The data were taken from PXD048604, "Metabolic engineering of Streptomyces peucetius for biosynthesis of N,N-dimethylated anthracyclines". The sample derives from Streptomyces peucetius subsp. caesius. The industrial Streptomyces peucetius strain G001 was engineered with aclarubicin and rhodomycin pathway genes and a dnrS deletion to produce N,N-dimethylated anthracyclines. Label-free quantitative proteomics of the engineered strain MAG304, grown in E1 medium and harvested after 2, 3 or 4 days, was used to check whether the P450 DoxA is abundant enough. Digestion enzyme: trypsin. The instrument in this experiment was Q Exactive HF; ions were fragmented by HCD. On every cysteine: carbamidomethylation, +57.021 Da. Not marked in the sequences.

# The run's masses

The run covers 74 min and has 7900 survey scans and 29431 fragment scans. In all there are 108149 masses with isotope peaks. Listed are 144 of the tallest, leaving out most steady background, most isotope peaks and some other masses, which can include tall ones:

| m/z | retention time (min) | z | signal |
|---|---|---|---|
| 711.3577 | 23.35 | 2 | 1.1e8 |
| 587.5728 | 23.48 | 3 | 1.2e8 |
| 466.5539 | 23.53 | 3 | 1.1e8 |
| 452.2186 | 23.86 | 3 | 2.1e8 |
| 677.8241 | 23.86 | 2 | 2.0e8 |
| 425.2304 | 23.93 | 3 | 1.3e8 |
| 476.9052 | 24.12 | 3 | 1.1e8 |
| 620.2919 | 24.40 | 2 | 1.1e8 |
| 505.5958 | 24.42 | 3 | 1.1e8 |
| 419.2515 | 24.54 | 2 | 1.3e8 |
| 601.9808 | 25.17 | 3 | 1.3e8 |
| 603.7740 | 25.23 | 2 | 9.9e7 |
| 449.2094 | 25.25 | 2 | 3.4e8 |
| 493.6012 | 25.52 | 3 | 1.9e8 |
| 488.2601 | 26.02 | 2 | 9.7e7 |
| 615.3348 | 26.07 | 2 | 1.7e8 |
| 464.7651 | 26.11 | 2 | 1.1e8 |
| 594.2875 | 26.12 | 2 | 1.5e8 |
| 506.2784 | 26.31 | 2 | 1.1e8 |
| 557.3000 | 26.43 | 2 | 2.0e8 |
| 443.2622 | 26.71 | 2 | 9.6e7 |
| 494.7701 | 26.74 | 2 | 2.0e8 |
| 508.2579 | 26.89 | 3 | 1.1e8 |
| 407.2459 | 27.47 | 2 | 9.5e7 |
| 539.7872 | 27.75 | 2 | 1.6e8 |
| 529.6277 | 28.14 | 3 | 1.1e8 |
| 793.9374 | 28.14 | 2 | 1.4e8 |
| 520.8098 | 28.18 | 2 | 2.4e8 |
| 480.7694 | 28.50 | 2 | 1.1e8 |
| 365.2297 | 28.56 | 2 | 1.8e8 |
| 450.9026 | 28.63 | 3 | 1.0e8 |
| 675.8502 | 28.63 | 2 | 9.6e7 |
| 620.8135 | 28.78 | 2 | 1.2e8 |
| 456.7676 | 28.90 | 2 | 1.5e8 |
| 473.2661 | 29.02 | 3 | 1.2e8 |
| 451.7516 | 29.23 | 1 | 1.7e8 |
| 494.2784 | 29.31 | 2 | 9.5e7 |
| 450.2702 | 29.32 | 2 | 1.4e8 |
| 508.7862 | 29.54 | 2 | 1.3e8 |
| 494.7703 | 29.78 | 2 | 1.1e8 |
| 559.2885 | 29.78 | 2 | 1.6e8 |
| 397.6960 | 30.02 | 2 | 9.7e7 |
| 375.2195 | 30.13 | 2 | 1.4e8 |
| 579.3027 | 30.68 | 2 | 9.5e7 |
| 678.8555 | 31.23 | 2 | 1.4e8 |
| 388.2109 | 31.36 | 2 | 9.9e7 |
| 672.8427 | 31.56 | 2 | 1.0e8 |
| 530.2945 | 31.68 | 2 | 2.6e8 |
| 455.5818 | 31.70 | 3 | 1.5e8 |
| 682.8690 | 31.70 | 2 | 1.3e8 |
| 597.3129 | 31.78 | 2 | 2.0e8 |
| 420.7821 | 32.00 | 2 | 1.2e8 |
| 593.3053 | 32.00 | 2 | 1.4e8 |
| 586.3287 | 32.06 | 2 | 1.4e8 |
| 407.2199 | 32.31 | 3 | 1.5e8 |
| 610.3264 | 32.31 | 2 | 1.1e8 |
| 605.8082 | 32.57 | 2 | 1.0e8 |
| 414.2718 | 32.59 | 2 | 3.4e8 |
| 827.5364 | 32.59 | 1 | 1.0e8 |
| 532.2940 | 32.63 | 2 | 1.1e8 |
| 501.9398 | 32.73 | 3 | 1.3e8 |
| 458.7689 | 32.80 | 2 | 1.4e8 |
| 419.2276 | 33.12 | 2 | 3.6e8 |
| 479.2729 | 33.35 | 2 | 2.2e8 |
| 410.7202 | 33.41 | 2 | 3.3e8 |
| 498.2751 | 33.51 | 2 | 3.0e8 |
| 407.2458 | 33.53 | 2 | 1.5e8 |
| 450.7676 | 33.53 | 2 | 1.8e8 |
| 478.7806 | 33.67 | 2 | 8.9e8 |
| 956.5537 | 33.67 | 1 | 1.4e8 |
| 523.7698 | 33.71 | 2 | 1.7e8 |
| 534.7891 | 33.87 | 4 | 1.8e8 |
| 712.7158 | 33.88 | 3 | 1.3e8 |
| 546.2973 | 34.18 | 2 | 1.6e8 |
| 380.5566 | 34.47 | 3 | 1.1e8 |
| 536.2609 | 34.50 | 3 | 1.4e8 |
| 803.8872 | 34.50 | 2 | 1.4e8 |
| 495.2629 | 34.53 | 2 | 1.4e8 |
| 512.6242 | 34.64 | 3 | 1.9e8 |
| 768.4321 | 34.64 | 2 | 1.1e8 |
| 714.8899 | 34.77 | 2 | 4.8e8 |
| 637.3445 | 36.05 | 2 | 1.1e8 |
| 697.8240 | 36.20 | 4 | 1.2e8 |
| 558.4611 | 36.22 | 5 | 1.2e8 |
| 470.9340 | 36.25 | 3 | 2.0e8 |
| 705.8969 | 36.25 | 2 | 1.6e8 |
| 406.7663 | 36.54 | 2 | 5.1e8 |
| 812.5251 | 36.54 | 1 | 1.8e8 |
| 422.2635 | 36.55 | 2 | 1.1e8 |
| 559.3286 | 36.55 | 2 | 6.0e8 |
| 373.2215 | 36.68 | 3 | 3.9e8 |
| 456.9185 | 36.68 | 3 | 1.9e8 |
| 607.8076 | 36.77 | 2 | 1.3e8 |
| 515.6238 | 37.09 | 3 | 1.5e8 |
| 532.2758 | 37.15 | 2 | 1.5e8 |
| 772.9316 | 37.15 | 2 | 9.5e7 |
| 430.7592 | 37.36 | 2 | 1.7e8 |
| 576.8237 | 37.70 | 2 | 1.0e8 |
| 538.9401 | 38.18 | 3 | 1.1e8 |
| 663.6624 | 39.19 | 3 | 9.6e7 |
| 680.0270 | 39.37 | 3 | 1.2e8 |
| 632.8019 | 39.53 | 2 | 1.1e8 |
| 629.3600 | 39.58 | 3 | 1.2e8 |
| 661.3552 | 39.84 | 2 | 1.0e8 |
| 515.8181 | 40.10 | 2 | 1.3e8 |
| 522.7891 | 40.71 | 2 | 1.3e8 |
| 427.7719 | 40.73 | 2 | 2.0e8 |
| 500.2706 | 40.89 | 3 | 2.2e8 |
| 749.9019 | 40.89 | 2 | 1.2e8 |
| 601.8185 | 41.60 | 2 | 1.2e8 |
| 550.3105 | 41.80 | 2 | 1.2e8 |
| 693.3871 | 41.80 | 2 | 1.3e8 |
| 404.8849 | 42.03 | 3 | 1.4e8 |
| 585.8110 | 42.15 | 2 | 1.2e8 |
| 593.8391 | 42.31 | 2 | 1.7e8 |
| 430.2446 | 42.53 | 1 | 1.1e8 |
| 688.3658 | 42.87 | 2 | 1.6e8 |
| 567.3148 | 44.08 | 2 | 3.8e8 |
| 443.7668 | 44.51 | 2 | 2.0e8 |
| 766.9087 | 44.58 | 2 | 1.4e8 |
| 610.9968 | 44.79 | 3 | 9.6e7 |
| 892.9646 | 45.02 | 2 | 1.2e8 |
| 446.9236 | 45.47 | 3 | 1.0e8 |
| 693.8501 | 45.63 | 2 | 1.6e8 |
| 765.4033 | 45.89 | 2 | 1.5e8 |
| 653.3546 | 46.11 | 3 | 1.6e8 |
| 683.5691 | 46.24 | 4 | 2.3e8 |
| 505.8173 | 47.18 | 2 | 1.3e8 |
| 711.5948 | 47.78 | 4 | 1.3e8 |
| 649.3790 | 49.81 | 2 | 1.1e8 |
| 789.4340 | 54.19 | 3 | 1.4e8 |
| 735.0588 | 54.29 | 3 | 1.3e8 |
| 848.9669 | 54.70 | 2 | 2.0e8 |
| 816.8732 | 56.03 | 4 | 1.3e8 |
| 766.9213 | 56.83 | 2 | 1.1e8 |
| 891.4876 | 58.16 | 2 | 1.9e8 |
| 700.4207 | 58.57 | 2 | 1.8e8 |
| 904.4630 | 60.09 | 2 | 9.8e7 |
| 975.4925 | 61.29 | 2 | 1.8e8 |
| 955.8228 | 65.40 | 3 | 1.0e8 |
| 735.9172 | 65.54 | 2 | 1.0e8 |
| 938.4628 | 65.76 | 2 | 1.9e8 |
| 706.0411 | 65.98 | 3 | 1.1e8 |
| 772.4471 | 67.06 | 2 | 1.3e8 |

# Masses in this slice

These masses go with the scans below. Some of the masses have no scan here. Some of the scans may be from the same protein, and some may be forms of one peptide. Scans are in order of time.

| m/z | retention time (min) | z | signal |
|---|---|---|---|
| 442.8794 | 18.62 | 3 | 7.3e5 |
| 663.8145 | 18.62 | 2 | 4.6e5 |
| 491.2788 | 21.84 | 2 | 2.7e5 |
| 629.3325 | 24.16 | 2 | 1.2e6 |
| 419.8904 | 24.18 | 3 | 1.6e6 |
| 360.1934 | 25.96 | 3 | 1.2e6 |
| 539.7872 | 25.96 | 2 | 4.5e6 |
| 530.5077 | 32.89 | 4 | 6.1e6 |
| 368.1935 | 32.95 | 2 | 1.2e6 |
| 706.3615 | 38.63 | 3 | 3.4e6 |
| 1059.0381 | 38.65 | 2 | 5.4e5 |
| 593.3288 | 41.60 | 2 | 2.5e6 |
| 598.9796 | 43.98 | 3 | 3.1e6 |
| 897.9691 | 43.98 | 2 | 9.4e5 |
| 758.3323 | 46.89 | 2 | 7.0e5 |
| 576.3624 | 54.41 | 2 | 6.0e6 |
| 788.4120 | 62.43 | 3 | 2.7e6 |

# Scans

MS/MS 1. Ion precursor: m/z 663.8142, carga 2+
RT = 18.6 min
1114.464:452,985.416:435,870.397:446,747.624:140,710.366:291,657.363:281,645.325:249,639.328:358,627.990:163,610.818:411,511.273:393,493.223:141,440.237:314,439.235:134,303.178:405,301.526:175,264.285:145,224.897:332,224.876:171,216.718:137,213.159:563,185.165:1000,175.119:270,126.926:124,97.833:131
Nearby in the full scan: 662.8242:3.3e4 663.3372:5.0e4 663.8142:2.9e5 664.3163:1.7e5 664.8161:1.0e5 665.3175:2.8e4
What it could be:
* VLEDCAQAHGAR [99%]
Protein: Daunorubicin biosynthesis sensory transduction protein DnrJ (dnrJ, P25048)
Fragment matches: a2 (185.165), b2 (213.159), y10 (1114.464), y8 (870.397), y9 (985.416), y3 (303.178), y5 (511.273), y6 (639.328), y4 (440.237), y7 (710.366), y1 (175.119), y9++ (493.223)

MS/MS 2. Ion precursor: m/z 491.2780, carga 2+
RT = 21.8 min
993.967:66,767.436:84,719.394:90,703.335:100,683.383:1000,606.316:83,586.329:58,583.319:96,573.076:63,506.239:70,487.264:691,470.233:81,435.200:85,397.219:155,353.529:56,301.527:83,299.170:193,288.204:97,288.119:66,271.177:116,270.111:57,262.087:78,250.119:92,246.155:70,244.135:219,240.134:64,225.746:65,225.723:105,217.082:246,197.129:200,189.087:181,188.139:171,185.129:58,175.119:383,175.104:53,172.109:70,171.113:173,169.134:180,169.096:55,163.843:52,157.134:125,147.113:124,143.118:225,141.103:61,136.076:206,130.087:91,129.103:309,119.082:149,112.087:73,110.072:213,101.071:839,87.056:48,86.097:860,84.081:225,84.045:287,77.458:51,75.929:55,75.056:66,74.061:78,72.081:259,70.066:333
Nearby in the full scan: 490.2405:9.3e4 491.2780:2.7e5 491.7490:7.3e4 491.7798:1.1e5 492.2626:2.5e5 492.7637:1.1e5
What it could be:
* LGQPVPAGSR [80%]
* another sequence or form [20%]
Protein: (Fe-S)-binding protein (OGH68_19520, A0ABY6I8W3), if the peptide is right
Fragment matches: y7 (683.383), imm(L/I) (86.097), imm(Q) (101.071), y5 (487.264), y1 (175.119), imm(P) (70.066), imm(Q-NH3) (84.045), imm(V) (72.081), a2 (143.118), y5++ (244.135), internal PV (197.129), b3 (299.170), internal PV-CO (169.134), b2 (171.113), y8-H2O++ (397.219), a3 (271.177), y5-NH3 (470.233), imm(R-NH3) (112.087), internal PA-CO (141.103), y6 (586.329), internal PA (169.096)

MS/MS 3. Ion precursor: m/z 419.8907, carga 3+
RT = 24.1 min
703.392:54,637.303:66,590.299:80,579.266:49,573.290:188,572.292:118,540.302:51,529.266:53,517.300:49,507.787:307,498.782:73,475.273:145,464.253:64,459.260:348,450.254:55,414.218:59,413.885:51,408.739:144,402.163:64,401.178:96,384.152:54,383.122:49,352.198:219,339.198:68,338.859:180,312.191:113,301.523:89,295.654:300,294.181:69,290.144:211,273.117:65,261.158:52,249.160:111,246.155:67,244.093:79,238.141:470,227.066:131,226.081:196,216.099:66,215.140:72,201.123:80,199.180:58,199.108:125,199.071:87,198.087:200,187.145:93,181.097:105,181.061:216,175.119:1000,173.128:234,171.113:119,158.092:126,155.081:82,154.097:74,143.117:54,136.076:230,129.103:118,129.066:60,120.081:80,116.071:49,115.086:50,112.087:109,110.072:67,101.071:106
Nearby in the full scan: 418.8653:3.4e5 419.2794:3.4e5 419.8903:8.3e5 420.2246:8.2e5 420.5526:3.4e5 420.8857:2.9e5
What it could be:
* QDPTIIN(+0.98)GSRR [99%]
Fragment matches: y1 (175.119), y4++ (238.141), y8++ (459.260), y9++ (507.787), y5++ (295.654), y6++ (352.198), b2-H2O (226.081), y9+++ (338.859), y4 (475.273), y7++ (408.739), b2-NH3 (227.066), y1-NH3 (158.092), internal PT (199.108), internal PT-CO (171.113), y5-H2O (572.292), internal PTI (312.191), imm(R-NH3) (112.087), a1 (101.071), internal PT-H2O (181.097), internal TI-CO (187.145), y5 (590.299), b2 (244.093), y9-H2O++ (498.782), internal TI (215.140), internal PTI-H2O (294.181), a2 (216.099), precursor-NH3+++ (414.218), y8-H2O++ (450.254), y6 (703.392), internal PTIIN(+0.98) (540.302), precursor-H2O+++ (413.885)

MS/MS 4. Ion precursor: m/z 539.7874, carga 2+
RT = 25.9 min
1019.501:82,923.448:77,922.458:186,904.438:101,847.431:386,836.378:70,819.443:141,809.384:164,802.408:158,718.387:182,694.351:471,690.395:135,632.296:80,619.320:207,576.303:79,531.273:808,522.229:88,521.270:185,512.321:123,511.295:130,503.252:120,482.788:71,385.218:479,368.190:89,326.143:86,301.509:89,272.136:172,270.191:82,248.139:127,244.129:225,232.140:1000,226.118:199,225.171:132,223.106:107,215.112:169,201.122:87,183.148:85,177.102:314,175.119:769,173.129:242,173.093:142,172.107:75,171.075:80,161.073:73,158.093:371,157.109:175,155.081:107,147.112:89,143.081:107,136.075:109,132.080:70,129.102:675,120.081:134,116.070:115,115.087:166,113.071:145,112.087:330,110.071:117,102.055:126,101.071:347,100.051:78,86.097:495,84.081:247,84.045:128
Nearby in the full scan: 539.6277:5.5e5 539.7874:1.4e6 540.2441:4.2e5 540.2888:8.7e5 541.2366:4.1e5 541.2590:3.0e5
What it could be:
* RLDAYVEGR [99%]
Protein: Daunorubicin biosynthesis sensory transduction protein DnrJ (dnrJ, P25048)
Fragment matches: y2 (232.140), precursor-NH3++ (531.273), y1 (175.119), imm(L/I) (86.097), b3 (385.218), y6 (694.351), b7 (847.431), y1-NH3 (158.093), imm(R-NH3) (112.087), b5 (619.320), y8 (922.458), b6 (718.387), y1-H2O (157.109), y2-NH3 (215.112), y7 (809.384), a6 (690.395), imm(E-H2O) (84.045), imm(E) (102.055), imm(Y) (136.075), b3-NH3 (368.190), b2 (270.191)

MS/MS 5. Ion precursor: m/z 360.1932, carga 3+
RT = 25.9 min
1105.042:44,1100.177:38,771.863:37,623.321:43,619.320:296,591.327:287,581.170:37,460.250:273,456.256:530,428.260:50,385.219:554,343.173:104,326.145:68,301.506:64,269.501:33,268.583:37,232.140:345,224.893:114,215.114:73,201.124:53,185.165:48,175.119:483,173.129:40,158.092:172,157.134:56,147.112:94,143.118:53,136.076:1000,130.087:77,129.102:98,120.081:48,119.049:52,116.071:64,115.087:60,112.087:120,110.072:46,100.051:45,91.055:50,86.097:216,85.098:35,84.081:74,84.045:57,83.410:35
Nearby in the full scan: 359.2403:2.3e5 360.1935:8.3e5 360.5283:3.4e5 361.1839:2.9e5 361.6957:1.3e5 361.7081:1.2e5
Same neutral mass as scan 4, in a different charge state and at about the same time. The peaks in common include scan 4's b3, b5, y1 and y2.
What it could be:
* RLDAYVEGR [99%]
Protein: Daunorubicin biosynthesis sensory transduction protein DnrJ (dnrJ, P25048)
Fragment matches: imm(Y) (136.076), b3 (385.219), b4 (456.256), y1 (175.119), y2 (232.140), b5 (619.320), a5 (591.327), y4 (460.250), imm(L/I) (86.097), y1-NH3 (158.092), imm(R-NH3) (112.087), y3-H2O (343.173), y2-NH3 (215.114), imm(E-H2O) (84.045), a4 (428.260), y5 (623.321)

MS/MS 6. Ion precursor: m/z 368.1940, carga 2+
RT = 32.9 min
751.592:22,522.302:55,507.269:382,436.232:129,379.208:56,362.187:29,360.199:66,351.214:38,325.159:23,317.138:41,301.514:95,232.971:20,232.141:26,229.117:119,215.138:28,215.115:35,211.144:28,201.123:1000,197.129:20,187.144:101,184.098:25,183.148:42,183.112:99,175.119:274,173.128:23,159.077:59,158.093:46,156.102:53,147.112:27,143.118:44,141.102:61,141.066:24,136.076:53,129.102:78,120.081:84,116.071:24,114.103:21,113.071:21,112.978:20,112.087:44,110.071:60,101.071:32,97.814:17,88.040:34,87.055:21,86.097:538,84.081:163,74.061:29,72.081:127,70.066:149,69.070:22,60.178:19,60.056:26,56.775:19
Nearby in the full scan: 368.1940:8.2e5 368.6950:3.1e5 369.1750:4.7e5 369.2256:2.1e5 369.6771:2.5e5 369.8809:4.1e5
What it could be:
* DLAGFGR [99%]
Protein: 5-oxoprolinase subunit A (pxpA, A0ABY6IHA5)
Fragment matches: a2 (201.123), imm(L/I) (86.097), y5 (507.269), y1 (175.119), y4 (436.232), b2 (229.117), imm(F) (120.081), y3 (379.208), y1-NH3 (158.093), imm(R-NH3) (112.087), y2-NH3 (215.115), a1 (88.040), y3-NH3 (362.187), y2 (232.141)

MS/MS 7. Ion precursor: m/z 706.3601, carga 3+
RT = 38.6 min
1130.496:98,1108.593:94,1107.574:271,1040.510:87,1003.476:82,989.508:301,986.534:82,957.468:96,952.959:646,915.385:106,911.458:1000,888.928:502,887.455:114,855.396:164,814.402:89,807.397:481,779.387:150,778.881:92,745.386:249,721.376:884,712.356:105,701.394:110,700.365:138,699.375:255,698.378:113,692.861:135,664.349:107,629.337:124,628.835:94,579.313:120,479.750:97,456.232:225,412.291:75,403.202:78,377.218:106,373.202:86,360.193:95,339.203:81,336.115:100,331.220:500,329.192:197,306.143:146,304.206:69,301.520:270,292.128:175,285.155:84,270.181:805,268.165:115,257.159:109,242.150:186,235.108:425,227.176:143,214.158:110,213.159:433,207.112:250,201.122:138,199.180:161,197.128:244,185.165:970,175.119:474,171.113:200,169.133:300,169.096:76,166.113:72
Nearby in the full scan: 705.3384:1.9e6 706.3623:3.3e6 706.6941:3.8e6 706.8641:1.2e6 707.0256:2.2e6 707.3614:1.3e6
What it could be:
* VLGAYGDGGAVVTPDAEVDRR [99%]
Protein: Daunorubicin biosynthesis sensory transduction protein DnrJ (dnrJ, P25048)
Fragment matches: a2 (185.165), y14++ (721.376), b3 (270.181), y19++ (952.959), y17++ (888.928), y2 (331.220), y16++ (807.397), y1 (175.119), b2 (213.159), internal AY (235.108), internal AY-CO (207.112), y6 (745.386), internal LG (171.113), internal LGA (242.150), internal GAY (292.128), y15++ isotope (779.387), internal VT (201.122), y13++ (692.861), y11++ isotope (629.337), y12++ (664.349), y8 (957.468), y11++ (628.835), y15++ (778.881), y9-H2O (1040.510), y6++ (373.202), internal GGAV (285.155), y2++ (166.113)

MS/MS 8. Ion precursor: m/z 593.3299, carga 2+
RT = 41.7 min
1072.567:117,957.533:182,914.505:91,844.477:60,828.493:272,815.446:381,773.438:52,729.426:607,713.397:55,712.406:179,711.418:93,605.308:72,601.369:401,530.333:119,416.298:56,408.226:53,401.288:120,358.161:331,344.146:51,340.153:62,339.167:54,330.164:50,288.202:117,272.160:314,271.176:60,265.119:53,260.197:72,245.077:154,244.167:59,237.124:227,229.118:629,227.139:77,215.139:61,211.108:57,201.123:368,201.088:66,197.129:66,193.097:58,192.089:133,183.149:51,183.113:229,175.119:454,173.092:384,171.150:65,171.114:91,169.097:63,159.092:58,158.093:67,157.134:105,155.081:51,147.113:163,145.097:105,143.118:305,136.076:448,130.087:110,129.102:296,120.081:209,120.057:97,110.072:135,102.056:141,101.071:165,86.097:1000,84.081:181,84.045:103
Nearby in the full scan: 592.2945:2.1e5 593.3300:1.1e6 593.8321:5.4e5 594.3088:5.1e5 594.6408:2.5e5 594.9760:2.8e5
What it could be:
* LDEVQAEILR [99%]
Protein: Daunorubicin biosynthesis sensory transduction protein DnrJ (dnrJ, P25048)
Fragment matches: imm(L/I) (86.097), b2 (229.118), y6 (729.426), y1 (175.119), y5 (601.369), internal AE-CO (173.092), a2 (201.123), b3 (358.161), y7 (828.493), y8 (957.533), y6-NH3 (712.406), imm(Q) (101.071), internal DE (245.077), imm(E) (102.056), y3 (401.288), y4 (530.333), y2 (288.202), y9 (1072.567), imm(E-H2O) (84.045), y6-H2O (711.418), y1-NH3 (158.093), internal AE (201.088), b3-H2O (340.153), y2-NH3 (271.176), b2-H2O (211.108), internal DEV (344.146), a3 (330.164)

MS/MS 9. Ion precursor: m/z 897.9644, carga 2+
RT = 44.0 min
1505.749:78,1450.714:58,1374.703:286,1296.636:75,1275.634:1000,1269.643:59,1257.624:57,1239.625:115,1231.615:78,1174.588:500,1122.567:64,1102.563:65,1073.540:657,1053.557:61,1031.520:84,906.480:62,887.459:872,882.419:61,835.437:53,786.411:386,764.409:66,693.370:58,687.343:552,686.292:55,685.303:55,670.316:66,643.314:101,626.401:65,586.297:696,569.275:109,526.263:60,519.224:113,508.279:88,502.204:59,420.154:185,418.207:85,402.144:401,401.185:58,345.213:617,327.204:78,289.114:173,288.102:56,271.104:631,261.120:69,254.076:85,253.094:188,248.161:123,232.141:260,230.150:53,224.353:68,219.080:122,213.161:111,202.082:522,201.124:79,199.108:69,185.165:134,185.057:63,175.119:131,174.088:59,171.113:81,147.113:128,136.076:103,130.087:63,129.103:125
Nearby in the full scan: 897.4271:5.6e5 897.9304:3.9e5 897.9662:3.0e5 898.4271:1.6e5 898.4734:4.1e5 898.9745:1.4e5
What it could be:
* LVGTQGHAAAFSFYPTK [99%]
Protein: Daunorubicin biosynthesis sensory transduction protein DnrJ (dnrJ, P25048)
Fragment matches: y3 (345.213), a2 (185.165), y1 (147.113), y1-H2O (129.103), y2 (248.161), y11 (1239.625), b2 (213.161), imm(Y) (136.076), y4 (508.279), y9 (1031.520), y3-H2O (327.204), y12 (1296.636), b8 (764.409), y10 (1102.563), b12-H2O (1122.567), y1-NH3 (130.087), b10 (906.480), b11 (1053.557), b13-H2O (1269.643), b7 (693.370), b14 (1450.714), b9 (835.437), y2-H2O (230.150)

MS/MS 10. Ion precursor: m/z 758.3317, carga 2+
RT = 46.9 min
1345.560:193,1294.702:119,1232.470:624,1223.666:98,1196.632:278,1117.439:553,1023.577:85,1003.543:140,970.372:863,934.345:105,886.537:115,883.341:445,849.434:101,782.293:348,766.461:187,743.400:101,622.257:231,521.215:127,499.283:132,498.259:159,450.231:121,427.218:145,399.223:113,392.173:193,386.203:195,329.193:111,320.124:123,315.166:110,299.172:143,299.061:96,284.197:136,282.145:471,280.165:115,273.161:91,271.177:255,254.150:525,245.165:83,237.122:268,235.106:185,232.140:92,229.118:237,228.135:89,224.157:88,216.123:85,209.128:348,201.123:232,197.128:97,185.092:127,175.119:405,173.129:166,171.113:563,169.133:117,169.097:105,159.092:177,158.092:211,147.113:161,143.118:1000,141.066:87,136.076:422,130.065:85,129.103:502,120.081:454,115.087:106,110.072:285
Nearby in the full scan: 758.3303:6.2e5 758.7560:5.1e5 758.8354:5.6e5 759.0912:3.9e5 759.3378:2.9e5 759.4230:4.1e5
What it could be:
* GILDFSTCTECGR [70%]
* GLLDFSTCTECGR [30%]
The sequence fits with Ile and with Leu.
Protein: (Fe-S)-binding protein (OGH68_19520, A0ABY6I8W3)
Fragment matches under the best match: a2 (143.118), y8 (970.372), y10 (1232.470), b2 (171.113), y9 (1117.439), imm(F) (120.081), y7 (883.341), y1 (175.119), y6 (782.293), internal LD (229.118), internal LD-CO (201.123), y5 (622.257), y1-NH3 (158.092), y11 (1345.560), y3 (392.173), internal FS (235.106), b3 (284.197), y4 (521.215), b4 (399.223), y2 (232.140)

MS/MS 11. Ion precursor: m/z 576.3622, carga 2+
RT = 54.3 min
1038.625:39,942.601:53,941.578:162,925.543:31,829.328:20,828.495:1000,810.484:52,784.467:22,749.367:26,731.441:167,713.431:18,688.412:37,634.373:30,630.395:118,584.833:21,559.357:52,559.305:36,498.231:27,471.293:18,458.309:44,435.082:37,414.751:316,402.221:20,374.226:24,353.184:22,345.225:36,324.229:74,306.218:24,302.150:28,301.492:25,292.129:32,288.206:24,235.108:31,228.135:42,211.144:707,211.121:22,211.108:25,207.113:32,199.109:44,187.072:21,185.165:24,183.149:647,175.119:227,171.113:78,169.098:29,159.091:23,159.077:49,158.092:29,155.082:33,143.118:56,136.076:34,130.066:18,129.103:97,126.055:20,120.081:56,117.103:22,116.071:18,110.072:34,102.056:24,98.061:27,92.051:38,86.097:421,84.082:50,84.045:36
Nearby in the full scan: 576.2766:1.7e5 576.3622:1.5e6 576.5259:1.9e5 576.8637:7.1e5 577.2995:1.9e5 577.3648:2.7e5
What it could be:
* LPLPTATLGLR [99%]
Fragment matches: y8 (828.495), b2 (211.144), a2 (183.149), imm(L/I) (86.097), y8++ (414.751), y1 (175.119), y7 (731.441), y9 (941.578), y6 (630.395), internal LG (171.113), b3 (324.229), internal LG-CO (143.118), y5 (559.357), y8-H2O (810.484), y4 (458.309), internal PT (199.109), y10 (1038.625), y3 (345.225), y1-NH3 (158.092), y2 (288.206), b3-H2O (306.218), y9++ (471.293), y7-H2O (713.431)

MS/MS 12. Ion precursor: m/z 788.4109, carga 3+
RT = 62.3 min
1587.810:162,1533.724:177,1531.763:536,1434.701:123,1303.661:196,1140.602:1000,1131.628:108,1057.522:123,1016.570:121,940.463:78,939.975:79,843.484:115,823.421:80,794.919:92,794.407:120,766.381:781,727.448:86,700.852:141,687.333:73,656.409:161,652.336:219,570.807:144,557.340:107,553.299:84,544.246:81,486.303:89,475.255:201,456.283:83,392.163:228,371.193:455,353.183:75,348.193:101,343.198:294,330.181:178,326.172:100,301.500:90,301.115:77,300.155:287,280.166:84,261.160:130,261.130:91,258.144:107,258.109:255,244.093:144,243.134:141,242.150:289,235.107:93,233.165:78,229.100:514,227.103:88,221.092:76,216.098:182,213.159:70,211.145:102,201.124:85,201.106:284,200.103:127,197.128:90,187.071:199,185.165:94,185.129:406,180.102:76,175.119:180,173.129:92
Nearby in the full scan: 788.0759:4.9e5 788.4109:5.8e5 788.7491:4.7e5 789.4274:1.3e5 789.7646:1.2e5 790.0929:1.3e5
What it could be:
* LAGEIFSLPMYPSLRPDAQEK at M+1 [99%]
Protein: Daunorubicin biosynthesis sensory transduction protein DnrJ (dnrJ, P25048)
Fragment matches: y10 (1140.602), y13++ (766.381), y13 (1531.763), internal PM (229.100), b4 (371.193), b2 (185.129), a4 (343.198), b3 (242.150), internal GEI (300.155), internal PM-CO (201.106), internal QE (258.109), internal PMY (392.163), y11++ (652.336), y4 (475.255), internal GE (187.071), y11 (1303.661), internal IFS-H2O (330.181), y10++ (570.807), internal EI (243.134), internal IF (261.160), internal AQ (200.103), y12 (1434.701), y2-H2O (258.144), internal LP (211.145), internal IFS (348.193), internal FS (235.107), internal SL-CO (173.129), internal SL (201.124), y16++ (939.975), internal IF-CO (233.165), b4-H2O (353.183), y6 (687.333)

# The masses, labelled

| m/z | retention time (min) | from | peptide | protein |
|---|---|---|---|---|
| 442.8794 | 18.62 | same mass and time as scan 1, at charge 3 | VLEDCAQAHGAR | dnrJ |
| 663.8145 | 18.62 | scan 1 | VLEDCAQAHGAR | dnrJ |
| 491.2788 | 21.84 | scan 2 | LGQPVPAGSR (uncertain) | (Fe-S)-binding protein (A0ABY6I8W3), if the peptide is right |
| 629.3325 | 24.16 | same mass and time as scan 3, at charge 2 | QDPTIIN(+0.98)GSRR | - |
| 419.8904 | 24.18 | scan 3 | QDPTIIN(+0.98)GSRR | - |
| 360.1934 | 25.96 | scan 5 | RLDAYVEGR | dnrJ |
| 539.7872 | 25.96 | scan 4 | RLDAYVEGR | dnrJ |
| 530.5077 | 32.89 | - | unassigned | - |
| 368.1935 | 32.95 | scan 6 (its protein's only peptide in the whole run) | DLAGFGR | pxpA (rests on one peptide) |
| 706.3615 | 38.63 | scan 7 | VLGAYGDGGAVVTPDAEVDRR | dnrJ |
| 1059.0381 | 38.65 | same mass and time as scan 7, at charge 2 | VLGAYGDGGAVVTPDAEVDRR | dnrJ |
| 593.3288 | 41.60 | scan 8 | LDEVQAEILR | dnrJ |
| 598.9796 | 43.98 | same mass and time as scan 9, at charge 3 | LVGTQGHAAAFSFYPTK | dnrJ |
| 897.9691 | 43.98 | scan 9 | LVGTQGHAAAFSFYPTK | dnrJ |
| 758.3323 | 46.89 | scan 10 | GILDFSTCTECGR (I or L uncertain) | (Fe-S)-binding protein (A0ABY6I8W3) |
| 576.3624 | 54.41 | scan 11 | LPLPTATLGLR | - |
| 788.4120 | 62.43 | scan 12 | LAGEIFSLPMYPSLRPDAQEK at M+1 | dnrJ |

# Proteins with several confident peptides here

- Scans 1, 4, 5, 7, 8, 9 and 12: 6 peptides of Daunorubicin biosynthesis sensory transduction protein DnrJ (dnrJ, P25048). These scans cover residues 154-165, 170-207, 232-241, 246-254 and 338-358 of its 370 residues.